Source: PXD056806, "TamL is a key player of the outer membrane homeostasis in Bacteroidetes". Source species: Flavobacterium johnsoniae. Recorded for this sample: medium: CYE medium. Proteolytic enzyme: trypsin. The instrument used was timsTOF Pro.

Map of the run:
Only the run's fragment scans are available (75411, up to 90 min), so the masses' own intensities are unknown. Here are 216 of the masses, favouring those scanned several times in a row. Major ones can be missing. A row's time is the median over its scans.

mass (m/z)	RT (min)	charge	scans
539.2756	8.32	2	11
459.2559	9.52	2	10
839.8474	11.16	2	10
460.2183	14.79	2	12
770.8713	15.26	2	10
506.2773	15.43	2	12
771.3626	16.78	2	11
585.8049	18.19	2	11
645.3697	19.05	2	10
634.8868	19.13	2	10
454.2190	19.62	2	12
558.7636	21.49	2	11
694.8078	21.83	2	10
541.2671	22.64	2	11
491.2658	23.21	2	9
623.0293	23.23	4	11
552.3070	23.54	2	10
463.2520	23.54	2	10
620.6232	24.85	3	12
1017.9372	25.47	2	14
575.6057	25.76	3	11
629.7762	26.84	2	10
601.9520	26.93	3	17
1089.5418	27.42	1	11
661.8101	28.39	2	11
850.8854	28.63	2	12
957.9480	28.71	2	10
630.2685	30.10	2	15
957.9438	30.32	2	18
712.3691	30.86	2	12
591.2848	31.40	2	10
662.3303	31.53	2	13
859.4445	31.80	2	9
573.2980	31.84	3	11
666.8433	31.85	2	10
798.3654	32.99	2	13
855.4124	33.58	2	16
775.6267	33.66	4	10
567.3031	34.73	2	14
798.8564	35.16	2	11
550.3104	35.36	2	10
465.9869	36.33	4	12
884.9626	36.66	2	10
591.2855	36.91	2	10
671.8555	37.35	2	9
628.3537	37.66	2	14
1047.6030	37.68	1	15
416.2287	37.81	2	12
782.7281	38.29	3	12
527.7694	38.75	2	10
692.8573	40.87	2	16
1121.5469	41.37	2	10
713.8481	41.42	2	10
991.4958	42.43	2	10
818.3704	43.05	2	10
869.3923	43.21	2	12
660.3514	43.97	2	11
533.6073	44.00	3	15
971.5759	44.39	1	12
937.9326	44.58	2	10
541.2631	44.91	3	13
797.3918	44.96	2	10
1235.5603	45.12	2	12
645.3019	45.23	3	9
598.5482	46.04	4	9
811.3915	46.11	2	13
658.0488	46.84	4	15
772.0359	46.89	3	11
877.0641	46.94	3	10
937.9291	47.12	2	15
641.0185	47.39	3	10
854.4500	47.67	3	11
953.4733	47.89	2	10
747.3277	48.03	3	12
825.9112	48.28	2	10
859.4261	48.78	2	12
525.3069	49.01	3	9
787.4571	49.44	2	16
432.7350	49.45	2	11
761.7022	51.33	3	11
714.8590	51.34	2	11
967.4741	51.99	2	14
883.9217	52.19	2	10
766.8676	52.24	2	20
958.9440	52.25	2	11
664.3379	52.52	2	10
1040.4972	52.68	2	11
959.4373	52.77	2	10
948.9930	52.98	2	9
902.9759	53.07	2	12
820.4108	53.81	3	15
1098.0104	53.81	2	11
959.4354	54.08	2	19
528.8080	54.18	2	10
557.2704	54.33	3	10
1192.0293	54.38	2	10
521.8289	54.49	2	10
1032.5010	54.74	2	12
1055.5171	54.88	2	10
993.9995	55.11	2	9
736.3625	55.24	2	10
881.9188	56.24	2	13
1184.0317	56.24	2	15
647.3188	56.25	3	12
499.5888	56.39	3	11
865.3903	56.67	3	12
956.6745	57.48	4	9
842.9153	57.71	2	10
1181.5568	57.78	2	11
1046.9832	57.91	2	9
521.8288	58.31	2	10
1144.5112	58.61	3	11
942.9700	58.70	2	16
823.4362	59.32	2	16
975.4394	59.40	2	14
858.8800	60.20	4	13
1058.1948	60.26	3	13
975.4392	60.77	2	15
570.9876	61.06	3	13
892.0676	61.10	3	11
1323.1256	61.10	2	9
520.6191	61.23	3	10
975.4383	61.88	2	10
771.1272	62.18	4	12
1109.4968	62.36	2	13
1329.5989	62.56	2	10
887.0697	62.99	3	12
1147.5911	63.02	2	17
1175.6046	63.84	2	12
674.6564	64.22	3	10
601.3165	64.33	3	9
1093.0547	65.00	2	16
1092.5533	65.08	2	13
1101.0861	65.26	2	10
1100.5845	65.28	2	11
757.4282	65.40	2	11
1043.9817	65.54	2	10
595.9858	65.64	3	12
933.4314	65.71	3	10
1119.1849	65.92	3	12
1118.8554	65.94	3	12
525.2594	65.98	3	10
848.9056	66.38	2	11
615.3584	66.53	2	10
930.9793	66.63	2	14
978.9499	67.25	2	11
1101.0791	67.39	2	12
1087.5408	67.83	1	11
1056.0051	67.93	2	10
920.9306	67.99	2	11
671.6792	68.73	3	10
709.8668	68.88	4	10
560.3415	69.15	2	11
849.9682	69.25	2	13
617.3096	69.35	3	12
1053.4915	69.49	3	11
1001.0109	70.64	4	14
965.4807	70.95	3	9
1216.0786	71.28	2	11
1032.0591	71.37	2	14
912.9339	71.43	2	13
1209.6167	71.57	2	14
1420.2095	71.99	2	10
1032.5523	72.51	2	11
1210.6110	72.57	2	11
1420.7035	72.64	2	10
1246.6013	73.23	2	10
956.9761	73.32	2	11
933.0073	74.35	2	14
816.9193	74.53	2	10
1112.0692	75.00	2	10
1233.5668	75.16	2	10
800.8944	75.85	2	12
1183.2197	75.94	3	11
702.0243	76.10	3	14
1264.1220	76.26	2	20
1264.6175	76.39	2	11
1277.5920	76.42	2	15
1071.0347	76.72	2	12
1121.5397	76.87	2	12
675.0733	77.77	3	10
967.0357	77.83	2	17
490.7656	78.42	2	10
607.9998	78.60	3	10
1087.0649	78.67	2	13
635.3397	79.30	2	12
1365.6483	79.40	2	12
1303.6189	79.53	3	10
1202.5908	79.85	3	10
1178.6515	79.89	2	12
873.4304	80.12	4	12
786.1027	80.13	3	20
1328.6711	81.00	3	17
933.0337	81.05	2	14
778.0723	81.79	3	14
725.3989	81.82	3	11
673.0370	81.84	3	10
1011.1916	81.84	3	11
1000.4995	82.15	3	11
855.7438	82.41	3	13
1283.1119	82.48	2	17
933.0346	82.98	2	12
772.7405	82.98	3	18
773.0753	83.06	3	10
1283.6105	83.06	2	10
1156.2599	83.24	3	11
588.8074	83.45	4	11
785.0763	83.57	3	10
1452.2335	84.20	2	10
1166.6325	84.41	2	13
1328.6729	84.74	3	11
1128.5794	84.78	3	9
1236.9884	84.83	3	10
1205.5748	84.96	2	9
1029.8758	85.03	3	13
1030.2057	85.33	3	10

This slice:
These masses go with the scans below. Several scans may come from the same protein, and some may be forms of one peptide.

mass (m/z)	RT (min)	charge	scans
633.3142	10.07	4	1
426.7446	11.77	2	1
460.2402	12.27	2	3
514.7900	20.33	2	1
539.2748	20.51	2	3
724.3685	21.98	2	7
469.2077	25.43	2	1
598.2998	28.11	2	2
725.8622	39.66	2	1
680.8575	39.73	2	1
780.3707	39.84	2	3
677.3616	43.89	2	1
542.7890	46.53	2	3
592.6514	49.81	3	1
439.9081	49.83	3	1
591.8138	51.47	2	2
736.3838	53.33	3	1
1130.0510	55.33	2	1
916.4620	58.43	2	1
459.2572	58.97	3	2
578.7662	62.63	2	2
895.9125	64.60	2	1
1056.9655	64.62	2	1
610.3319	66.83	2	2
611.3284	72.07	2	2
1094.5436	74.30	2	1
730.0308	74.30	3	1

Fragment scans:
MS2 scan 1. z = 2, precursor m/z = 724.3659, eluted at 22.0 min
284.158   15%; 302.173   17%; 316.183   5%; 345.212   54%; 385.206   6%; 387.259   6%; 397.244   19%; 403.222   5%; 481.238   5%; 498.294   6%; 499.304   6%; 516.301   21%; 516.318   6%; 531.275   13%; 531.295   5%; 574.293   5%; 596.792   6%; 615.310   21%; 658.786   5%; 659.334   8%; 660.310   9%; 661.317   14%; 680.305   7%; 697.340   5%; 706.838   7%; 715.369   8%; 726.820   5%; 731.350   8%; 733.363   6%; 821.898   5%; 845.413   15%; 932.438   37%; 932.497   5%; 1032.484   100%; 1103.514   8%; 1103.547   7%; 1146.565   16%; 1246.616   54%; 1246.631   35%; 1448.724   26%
Peak identities: -
First choice: unknown
Part of the spectrum fits: TVTITSNAEGQPTK (2+), giving 302.173 b3; 345.212 y3; 516.301 b5; 659.334 y6; 1246.631 y12

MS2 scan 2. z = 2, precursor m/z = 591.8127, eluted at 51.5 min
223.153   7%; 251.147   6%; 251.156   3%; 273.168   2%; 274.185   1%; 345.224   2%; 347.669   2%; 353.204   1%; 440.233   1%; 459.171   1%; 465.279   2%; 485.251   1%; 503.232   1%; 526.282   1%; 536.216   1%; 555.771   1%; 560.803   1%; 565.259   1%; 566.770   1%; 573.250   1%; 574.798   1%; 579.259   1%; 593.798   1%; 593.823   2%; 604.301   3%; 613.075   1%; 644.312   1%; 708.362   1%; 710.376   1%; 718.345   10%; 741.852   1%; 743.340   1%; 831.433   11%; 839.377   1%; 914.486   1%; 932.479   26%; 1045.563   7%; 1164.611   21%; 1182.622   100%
Peak identities: -
First choice: none found

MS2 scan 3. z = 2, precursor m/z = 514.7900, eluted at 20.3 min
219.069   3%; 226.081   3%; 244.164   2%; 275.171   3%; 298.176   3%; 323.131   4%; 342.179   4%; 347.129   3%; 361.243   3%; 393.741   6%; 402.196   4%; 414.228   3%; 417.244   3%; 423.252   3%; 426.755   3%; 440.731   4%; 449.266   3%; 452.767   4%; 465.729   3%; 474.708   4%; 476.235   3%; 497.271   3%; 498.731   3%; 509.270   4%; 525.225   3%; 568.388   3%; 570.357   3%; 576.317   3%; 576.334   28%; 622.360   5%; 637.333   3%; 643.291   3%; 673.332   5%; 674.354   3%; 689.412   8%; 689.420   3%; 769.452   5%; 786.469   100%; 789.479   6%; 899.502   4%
Peak identities: 226.081 b2-NH3; 298.176 internal PLS; 323.131 b3-NH3; 361.243 y3; 393.741 y7++; 576.334 y5; 689.420 y6; 769.452 y7-NH3; 786.469 y7
First choice: NQPLSQTIK
How sure: near certain

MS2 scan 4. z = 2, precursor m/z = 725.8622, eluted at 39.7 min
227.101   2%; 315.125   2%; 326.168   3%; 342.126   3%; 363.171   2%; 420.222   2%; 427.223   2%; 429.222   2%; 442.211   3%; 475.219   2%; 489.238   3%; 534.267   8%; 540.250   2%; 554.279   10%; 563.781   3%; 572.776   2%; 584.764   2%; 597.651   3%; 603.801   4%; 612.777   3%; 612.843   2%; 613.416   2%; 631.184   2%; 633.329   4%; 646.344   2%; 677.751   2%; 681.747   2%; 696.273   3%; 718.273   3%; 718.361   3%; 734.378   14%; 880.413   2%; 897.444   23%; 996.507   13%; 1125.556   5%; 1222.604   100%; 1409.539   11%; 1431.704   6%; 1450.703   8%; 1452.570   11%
Peak identities: 227.101 internal PE; 326.168 b3; 420.222 y4; 534.267 y5; 554.279 b5; 633.329 y6; 734.378 y7; 880.413 y8-NH3; 897.444 y8; 996.507 y9; 1125.556 y10; 1222.604 y11
First choice: IDPEVYTVNSGTR
How sure: near certain

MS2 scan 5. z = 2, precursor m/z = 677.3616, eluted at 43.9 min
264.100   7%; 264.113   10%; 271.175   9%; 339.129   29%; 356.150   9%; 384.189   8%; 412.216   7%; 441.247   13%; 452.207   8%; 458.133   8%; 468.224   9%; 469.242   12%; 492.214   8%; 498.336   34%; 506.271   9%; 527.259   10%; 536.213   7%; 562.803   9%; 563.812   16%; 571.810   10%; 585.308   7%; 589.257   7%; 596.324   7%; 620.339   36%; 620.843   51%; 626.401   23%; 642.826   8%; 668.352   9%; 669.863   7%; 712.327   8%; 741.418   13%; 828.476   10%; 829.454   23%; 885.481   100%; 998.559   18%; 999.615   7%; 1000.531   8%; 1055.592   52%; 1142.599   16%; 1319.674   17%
Peak identities: 271.175 y2-NH3; 339.129 b4-NH3; 356.150 b4; 412.216 internal PSGLG; 441.247 a5; 452.207 b5-NH3; 469.242 b5; 498.336 y4; 562.803 y11-H2O++; 571.810 y11++; 620.339 y12++; 620.843 y12++ iso1; 626.401 y5; 668.352 precursor-H2O++; 741.418 y6; 885.481 y8; 998.559 y9; 1055.592 y10; 1142.599 y11
First choice: NPSGLGSDQPILR
How sure: near certain

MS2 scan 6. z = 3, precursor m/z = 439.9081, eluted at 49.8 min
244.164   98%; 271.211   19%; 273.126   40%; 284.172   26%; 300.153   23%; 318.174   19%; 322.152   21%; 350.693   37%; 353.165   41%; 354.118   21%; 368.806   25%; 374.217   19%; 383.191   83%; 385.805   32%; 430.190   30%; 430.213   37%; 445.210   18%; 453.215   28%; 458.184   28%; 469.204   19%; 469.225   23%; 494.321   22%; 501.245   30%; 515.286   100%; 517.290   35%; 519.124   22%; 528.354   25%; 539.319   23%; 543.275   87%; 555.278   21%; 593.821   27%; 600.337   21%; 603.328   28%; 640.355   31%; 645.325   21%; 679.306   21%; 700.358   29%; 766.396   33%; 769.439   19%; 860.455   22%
Peak identities: 244.164 y2; 300.153 internal ADL; 430.190 internal DKAD; 515.286 y5; 543.275 b5; 645.325 y6-NH3; 860.455 b8
First choice: IDKADLFGVDPK
How sure: very likely

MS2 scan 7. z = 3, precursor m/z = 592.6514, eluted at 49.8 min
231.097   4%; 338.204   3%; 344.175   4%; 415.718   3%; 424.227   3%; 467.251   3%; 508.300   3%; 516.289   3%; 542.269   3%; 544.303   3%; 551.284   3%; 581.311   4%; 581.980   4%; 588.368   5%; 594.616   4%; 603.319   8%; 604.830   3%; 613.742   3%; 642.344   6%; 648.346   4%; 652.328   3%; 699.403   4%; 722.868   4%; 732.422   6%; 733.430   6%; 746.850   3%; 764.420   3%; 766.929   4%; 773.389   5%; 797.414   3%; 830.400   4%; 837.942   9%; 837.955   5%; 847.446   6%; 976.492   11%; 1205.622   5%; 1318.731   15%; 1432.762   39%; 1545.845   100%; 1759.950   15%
Peak identities: 231.097 b2; 338.204 y6++; 344.175 b3; 415.718 y8-NH3++; 424.227 y8++; 542.269 b10-H2O++; 588.368 y5; 603.319 y11++; 699.403 b6; 732.422 y7; 764.420 y14-H2O++; 837.955 y15++; 847.446 y8; 976.492 y9; 1205.622 y11; 1318.731 y12; 1432.762 y13; 1545.845 y14
First choice: TELNLKTEDGSLQLSK
How sure: near certain

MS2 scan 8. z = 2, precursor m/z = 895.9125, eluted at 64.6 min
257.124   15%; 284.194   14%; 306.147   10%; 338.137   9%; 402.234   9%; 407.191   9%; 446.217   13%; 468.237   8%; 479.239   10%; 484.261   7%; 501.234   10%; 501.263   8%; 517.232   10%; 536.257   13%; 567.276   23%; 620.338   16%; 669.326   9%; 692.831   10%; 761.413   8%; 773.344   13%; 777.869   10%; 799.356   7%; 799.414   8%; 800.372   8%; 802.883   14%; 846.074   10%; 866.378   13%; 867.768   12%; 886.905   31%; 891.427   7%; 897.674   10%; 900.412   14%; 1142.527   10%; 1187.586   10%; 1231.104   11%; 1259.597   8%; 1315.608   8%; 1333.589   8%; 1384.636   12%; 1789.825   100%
Peak identities: 306.147 b3; 407.191 b4; 517.232 b6-H2O; 567.276 y5; 692.831 y13++; 799.356 y7; 886.905 precursor-H2O++; 891.427 b9; 900.412 y8; 1384.636 y13
First choice: TFGTAGLENTMTTFN[Deamidated]GK
How sure: toss-up

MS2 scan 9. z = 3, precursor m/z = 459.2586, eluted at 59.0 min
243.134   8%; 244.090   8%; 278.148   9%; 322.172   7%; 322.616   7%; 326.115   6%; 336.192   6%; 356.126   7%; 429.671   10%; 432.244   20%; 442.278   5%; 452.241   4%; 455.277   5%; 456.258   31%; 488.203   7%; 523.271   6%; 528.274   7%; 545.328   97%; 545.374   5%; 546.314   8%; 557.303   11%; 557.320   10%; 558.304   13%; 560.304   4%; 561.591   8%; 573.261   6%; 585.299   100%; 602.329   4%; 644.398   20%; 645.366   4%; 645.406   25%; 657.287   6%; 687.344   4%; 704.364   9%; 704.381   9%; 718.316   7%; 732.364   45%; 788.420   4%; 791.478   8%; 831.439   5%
Peak identities: 243.134 internal IE; 432.244 y4; 452.241 y8-NH3++; 456.258 b4; 528.274 b9-H2O++; 545.328 y5; 557.303 a5; 585.299 b5; 644.398 y6; 732.364 b6; 791.478 y7; 831.439 b7
First choice: RALDEFVIEGVK
How sure: very likely

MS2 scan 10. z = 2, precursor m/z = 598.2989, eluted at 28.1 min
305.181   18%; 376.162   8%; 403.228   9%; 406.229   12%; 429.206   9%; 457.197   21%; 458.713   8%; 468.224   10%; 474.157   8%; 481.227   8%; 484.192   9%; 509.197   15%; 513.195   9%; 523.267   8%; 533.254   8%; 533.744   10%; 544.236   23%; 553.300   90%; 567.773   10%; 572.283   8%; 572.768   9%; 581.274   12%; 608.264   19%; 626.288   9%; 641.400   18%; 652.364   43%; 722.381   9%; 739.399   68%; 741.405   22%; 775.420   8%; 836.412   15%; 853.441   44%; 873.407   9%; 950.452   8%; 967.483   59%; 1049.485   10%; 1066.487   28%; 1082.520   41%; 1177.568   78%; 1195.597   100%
Peak identities: 305.181 y3; 406.229 y4; 544.236 b5; 553.300 y5; 652.364 y6; 739.399 y7; 836.412 y8-NH3; 853.441 y8; 873.407 b8-H2O; 950.452 y9-NH3; 967.483 y9; 1049.485 b10; 1082.520 y10; 1195.597 precursor
First choice: LDNNSVFTGTK
How sure: near certain

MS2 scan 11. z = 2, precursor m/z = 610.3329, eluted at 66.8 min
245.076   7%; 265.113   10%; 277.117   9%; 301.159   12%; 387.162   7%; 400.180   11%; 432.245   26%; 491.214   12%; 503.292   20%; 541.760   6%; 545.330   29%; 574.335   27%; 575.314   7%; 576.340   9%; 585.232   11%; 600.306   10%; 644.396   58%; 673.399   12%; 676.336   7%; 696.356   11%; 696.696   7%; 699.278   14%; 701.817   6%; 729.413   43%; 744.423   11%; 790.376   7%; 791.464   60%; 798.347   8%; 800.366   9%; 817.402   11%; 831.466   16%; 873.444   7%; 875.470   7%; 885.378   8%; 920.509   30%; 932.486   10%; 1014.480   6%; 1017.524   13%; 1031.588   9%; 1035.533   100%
Compared with scan 9, the neutral mass is about 156.10 Da lighter. Recurring here: scan 9's y4, y5, y6 and y7.
Peak identities: 245.076 internal DE; 277.117 internal EF; 432.245 y4; 491.214 internal DEFV; 545.330 y5; 644.396 y6; 791.464 y7; 920.509 y8; 1017.524 y9-H2O; 1035.533 y9
First choice: ALDEFVIEGVK
How sure: near certain
Probable co-eluting peptide: HNFGENVSLTGVAGGTIR (3+), giving 503.292 y5; 673.399 y7; 798.347 b7; 831.466 y9; 885.378 b8; 1031.588 y11

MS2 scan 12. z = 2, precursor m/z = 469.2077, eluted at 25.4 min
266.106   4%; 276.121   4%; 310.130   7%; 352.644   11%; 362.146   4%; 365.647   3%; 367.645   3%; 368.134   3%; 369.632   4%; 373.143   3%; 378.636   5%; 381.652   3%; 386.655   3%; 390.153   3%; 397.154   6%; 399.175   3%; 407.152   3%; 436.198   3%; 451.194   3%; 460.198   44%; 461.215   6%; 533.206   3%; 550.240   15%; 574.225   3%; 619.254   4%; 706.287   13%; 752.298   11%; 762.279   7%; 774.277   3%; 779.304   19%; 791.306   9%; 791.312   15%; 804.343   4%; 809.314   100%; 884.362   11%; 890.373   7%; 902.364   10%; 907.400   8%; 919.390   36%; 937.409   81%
Peak identities: -
First choice: no peptide assigned

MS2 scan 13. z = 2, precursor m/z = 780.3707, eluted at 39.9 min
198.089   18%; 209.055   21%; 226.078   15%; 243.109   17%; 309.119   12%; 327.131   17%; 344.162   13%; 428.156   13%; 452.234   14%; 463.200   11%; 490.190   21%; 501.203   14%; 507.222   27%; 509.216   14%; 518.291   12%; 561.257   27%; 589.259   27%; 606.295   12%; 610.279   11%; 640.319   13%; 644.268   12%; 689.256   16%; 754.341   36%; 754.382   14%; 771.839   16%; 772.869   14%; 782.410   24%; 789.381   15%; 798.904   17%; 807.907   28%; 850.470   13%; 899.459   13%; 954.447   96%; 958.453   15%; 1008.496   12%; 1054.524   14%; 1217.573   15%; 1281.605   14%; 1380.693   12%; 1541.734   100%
Peak identities: 226.078 b2-NH3; 243.109 b2; 327.131 b3-NH3; 344.162 b3; 490.190 b4-NH3; 507.222 b4; 589.259 b5-NH3; 606.295 b5; 754.341 y6; 789.381 b7-NH3; 954.447 y8
First choice: QNTYVSLNYDQSK
How sure: very likely

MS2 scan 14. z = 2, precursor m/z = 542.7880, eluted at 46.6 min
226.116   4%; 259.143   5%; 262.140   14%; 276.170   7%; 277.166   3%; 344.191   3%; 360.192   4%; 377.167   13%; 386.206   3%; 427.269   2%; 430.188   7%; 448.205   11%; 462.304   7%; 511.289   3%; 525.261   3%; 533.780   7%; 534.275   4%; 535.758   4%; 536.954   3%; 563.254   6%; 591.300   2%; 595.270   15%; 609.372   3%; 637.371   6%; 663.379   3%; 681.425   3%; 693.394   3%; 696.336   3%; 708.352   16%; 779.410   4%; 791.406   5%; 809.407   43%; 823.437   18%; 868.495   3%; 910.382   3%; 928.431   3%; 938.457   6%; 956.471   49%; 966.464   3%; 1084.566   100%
Peak identities: 259.143 b2-NH3; 262.140 y2; 276.170 b2; 360.192 b3-NH3; 377.167 y3; 430.188 y4-H2O; 448.205 y4; 533.780 precursor-H2O++; 534.275 precursor-NH3++; 595.270 y5; 609.372 a5; 637.371 b5; 708.352 y6; 791.406 y7-H2O; 809.407 y7; 823.437 b7; 938.457 b8; 956.471 y8; 1084.566 precursor
First choice: KFTLFADDK
How sure: near certain

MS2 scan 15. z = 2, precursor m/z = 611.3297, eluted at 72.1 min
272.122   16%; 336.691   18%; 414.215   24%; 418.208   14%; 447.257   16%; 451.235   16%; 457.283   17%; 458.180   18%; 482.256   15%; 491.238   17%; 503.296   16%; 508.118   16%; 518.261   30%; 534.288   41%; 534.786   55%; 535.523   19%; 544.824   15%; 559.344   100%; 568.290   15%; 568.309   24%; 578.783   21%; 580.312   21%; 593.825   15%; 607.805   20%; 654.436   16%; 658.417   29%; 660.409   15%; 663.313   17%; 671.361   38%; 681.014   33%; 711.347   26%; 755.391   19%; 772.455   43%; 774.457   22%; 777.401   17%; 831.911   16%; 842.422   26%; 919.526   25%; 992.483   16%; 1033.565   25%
Peak identities: 559.344 y5; 658.417 y6; 663.313 b6; 772.455 y7; 919.526 y8; 1033.565 y9
First choice: STNFNVLDALK
How sure: near certain

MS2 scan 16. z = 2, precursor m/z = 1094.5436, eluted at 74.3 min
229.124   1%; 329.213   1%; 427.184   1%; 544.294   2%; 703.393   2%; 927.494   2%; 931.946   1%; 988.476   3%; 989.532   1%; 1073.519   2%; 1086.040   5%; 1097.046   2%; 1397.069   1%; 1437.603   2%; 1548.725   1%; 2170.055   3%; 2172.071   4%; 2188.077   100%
Peak identities: 544.294 b5; 703.393 y6; 927.494 y8; 1086.040 precursor-NH3++; 2188.077 precursor
First choice: TIIDTVETEMQSHNISLEK
How sure: toss-up

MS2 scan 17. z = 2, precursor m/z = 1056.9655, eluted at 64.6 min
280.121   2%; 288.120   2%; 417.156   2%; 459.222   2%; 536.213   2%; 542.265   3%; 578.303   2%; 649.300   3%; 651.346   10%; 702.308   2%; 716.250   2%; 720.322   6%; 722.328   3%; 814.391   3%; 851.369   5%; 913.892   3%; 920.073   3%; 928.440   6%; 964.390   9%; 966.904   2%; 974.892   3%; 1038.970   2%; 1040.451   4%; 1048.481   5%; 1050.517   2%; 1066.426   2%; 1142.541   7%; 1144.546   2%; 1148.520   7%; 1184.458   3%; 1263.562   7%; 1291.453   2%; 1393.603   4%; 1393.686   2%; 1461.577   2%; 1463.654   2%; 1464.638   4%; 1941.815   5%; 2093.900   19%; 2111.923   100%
Peak identities: -
First choice: no confident match
Part of the spectrum fits: GLDFDTAEDGYNYGGNIYK (2+), giving 651.346 y6; 720.322 b7; 964.390 b9; 1263.562 y11; 1461.577 b13; 1941.815 y17

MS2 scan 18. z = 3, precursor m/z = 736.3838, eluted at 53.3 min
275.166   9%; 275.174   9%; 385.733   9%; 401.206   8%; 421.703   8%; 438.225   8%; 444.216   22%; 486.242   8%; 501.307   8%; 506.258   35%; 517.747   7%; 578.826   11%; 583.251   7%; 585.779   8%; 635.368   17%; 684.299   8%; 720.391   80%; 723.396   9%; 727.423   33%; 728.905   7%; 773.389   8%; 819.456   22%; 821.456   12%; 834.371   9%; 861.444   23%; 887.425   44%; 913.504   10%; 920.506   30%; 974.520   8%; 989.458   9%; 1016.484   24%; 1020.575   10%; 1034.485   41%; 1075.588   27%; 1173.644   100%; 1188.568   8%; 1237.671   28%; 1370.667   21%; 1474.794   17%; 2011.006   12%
Peak identities: 444.216 b8++; 506.258 y5; 517.747 b9++; 585.779 b11-H2O++; 720.391 y7; 819.456 y8; 887.425 b8; 920.506 y9; 1016.484 b9-H2O; 1034.485 b9; 1173.644 y12; 1188.568 b11; 1370.667 b13-H2O
First choice: VTNNKNESFPGVTVTLSGTNK
How sure: very likely

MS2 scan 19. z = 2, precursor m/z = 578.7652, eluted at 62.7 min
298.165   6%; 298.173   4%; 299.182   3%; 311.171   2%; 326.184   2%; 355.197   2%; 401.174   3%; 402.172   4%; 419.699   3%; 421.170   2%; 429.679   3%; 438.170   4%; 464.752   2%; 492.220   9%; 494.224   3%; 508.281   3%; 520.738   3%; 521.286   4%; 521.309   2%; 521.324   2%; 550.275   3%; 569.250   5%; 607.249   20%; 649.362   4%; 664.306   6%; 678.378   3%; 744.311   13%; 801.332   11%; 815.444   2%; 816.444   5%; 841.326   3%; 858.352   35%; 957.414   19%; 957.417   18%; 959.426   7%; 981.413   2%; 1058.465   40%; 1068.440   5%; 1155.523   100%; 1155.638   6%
Peak identities: 421.170 y7-NH3++; 429.679 y7++; 550.275 b5; 607.249 y5; 744.311 y6; 841.326 y7-NH3; 858.352 y7; 1068.440 y9-NH3
First choice: ANINHESEDK
How sure: very likely

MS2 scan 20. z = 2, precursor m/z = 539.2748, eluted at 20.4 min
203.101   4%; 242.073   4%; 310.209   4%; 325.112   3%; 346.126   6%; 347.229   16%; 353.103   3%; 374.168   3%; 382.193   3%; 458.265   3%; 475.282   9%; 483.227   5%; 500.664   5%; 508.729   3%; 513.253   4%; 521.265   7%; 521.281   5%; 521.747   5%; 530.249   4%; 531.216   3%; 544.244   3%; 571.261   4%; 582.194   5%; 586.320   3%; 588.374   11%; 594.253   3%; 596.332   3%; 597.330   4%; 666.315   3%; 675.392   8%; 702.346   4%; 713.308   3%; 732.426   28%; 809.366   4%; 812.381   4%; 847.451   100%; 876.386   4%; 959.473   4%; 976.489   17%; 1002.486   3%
Compared with scan 7, the neutral mass is about 698.40 Da lighter. Recurring here: scan 7's y5, y7, y8 and y9.
Peak identities: 203.101 a2; 346.126 b3; 347.229 y3; 458.265 y4-NH3; 475.282 y4; 588.374 y5; 675.392 y6; 713.308 b7-H2O; 732.426 y7; 847.451 y8; 959.473 y9-NH3; 976.489 y9
First choice: TEDGSLQLSK
How sure: near certain

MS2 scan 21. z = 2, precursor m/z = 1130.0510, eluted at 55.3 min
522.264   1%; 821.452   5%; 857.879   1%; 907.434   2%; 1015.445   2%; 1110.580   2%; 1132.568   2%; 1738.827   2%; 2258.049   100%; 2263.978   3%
Peak identities: 522.264 b5; 821.452 y7; 1110.580 y10
First choice: STYGINGNVDQSTTPYITATR
How sure: toss-up

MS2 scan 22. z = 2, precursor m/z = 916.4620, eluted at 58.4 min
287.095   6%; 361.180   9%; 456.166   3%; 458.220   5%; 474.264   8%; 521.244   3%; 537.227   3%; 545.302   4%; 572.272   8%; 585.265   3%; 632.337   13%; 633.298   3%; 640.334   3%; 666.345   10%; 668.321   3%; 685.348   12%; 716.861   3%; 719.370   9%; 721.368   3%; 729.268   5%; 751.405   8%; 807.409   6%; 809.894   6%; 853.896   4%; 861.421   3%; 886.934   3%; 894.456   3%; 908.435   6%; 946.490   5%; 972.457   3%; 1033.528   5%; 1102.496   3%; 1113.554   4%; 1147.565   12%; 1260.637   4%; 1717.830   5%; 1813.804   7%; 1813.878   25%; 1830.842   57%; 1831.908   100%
Peak identities: 361.180 y3; 458.220 b4; 474.264 y4; 545.302 y5; 572.272 b5; 632.337 y6; 668.321 b6-NH3; 685.348 b6; 719.370 y7; 946.490 y9; 1033.528 y10; 1113.554 b10; 1147.565 y11; 1260.637 y12; 1831.908 precursor
First choice: TLNENINSNLSSAIEGR
How sure: near certain

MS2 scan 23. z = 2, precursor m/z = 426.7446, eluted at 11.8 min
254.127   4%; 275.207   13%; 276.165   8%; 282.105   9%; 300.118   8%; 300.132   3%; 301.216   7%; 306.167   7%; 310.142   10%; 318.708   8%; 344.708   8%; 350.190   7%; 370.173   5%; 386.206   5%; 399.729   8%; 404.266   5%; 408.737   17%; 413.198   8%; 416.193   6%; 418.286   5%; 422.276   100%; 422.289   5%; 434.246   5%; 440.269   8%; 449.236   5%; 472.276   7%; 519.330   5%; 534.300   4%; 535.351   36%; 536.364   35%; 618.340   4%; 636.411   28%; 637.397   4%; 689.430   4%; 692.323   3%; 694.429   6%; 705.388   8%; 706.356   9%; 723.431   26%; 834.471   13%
Peak identities: 275.207 y2; 300.118 b3-H2O; 318.708 y5++; 404.266 y3-H2O; 413.198 b4-H2O; 422.276 y3; 449.236 internal STIF; 535.351 y4; 636.411 y5; 723.431 y6
First choice: ESTIFKK
How sure: near certain

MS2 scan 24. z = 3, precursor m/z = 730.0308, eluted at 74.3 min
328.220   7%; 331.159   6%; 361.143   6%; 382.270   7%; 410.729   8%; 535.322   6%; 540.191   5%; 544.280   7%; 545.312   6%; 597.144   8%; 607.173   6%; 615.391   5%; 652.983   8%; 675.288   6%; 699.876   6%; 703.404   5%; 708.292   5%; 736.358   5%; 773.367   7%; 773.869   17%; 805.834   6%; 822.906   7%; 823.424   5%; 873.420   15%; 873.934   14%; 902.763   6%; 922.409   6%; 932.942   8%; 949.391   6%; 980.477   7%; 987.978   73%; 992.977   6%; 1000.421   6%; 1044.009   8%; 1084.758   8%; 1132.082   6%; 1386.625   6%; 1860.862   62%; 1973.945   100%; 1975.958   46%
Peak identities: 328.220 b3; 703.404 y6; 773.367 y13++; 822.906 y14++; 823.424 y7-NH3; 873.420 y15++; 922.409 y16-NH3++; 1044.009 y18++; 1860.862 y16; 1973.945 y17
First choice: TIIDTVETEMQSHNISLEK
How sure: very likely

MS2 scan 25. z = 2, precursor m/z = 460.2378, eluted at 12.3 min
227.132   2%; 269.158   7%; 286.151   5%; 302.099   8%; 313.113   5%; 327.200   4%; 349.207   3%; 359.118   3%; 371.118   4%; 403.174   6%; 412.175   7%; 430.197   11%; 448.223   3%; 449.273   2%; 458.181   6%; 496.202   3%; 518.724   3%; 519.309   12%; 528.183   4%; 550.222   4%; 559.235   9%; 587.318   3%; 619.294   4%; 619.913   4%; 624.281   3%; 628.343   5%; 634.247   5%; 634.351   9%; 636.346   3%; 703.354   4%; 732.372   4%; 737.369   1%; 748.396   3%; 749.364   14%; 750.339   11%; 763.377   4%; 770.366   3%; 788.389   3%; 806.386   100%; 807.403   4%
Peak identities: 634.351 y6; 749.364 y7; 788.389 y8-H2O; 806.386 y8
First choice: LGDSSEIAK
How sure: very likely

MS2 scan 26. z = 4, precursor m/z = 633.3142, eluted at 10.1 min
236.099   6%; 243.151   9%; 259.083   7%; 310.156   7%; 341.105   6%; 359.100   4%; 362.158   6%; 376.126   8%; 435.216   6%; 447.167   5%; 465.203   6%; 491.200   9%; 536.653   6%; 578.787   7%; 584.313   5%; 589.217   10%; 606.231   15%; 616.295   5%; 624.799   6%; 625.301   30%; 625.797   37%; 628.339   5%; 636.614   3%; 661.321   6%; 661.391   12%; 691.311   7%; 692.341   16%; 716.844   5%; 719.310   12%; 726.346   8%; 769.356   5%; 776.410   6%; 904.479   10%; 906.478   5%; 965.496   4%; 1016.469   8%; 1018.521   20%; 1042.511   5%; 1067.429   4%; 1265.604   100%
Peak identities: -
First choice: unknown

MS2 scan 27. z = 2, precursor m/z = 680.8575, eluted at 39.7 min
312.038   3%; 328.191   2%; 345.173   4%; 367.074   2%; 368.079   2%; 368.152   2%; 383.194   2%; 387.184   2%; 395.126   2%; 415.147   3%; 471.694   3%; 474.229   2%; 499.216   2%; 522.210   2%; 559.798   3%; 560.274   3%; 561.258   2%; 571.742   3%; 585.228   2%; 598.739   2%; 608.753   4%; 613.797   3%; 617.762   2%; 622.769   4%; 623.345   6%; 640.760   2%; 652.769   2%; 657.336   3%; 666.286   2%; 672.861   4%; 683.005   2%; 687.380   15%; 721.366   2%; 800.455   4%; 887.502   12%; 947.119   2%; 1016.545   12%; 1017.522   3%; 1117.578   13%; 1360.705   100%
Peak identities: 345.173 b3; 561.258 b5; 623.345 y11++; 687.380 y6; 800.455 y7; 887.502 y8; 1016.545 y9; 1117.578 y10; 1360.705 precursor
First choice: DKTESLGNDLIR
How sure: near certain

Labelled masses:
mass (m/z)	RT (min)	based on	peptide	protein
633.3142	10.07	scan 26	no label	-
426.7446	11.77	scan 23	ESTIFKK	Putative auto-transporter adhesin head GIN domain-containing protein (A5FNI5)
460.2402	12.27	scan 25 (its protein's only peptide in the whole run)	LGDSSEIAK	NAD(P)-dependent dehydrogenase, short-chain alcohol dehydrogenase family (A0A1M5VDE5) (rests on one peptide)
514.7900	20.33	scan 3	NQPLSQTIK	Thioredoxin-like (A0A1M5W811)
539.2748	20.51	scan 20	TEDGSLQLSK	Putative auto-transporter adhesin head GIN domain-containing protein (A5FNI5)
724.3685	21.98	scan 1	no label	-
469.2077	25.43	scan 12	no label	-
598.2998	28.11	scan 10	LDNNSVFTGTK	Putative auto-transporter adhesin head GIN domain-containing protein (A5FNI5)
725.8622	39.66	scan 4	IDPEVYTVNSGTR	SusC-like TonB-dependent receptor (A5FDB2)
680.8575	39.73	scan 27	DKTESLGNDLIR	SusC-like TonB-dependent receptor (A5FDB2)
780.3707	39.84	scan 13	QNTYVSLNYDQSK	SusC-like TonB-dependent receptor (A5FDB2)
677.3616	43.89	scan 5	NPSGLGSDQPILR	SusC-like TonB-dependent receptor (A5FDB2)
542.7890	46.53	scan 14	KFTLFADDK	Putative auto-transporter adhesin head GIN domain-containing protein (A5FNI5)
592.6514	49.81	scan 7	TELNLKTEDGSLQLSK	Putative auto-transporter adhesin head GIN domain-containing protein (A5FNI5)
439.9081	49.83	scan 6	IDKADLFGVDPK	SusC-like TonB-dependent receptor (A5FDB2)
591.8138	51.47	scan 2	no label	-
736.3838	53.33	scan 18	VTNNKNESFPGVTVTLSGTNK	SusC-like TonB-dependent receptor (A5FDB2)
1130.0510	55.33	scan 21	STYGINGNVDQSTTPYITATR (uncertain)	SusC-like TonB-dependent receptor (A5FDB2), if the peptide is right
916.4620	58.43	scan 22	TLNENINSNLSSAIEGR	SusC-like TonB-dependent receptor (A5FDB2)
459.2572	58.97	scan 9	RALDEFVIEGVK	Biotin carboxylase (A0A1M5TIG9)
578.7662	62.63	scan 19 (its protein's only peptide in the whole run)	ANINHESEDK	SusC-like TonB-dependent receptor (A5FE06) (rests on one peptide)
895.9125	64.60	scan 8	TFGTAGLENTMTTFN[Deamidated]GK (uncertain)	pth, if the peptide is right
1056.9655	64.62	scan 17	no label	-
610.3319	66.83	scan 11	ALDEFVIEGVK	Biotin carboxylase (A0A1M5TIG9)
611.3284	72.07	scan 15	STNFNVLDALK	SusC-like TonB-dependent receptor (A5FDB2)
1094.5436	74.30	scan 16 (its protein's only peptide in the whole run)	TIIDTVETEMQSHNISLEK (uncertain)	Cytochrome b561 (A0A1M5W963), if the peptide is right (rests on one peptide)
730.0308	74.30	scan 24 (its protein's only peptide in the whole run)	TIIDTVETEMQSHNISLEK	Cytochrome b561 (A0A1M5W963) (rests on one peptide)

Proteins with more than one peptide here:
- Scans 4, 5, 6, 13, 15, 18, 22 and 27: 8 peptides of SusC-like TonB-dependent receptor (Fjoh_3802, A5FDB2). These scans cover residues 119-130, 135-155, 234-250, 259-271, 464-476, 574-584, 785-796 and 1183-1195 of its 1211 residues. Scan 21 may belong here too.
- Scans 7, 10, 14, 20 and 23: 5 peptides of Putative auto-transporter adhesin head GIN domain-containing protein (Fjoh_0198, A5FNI5). These scans cover residues 103-109, 160-168, 171-186 and 222-232 of its 290 residues.
- Scans 9 and 11: 2 peptides of Biotin carboxylase (SAMN05444388_111143, A0A1M5TIG9). These scans cover residues 403-414 of its 448 residues.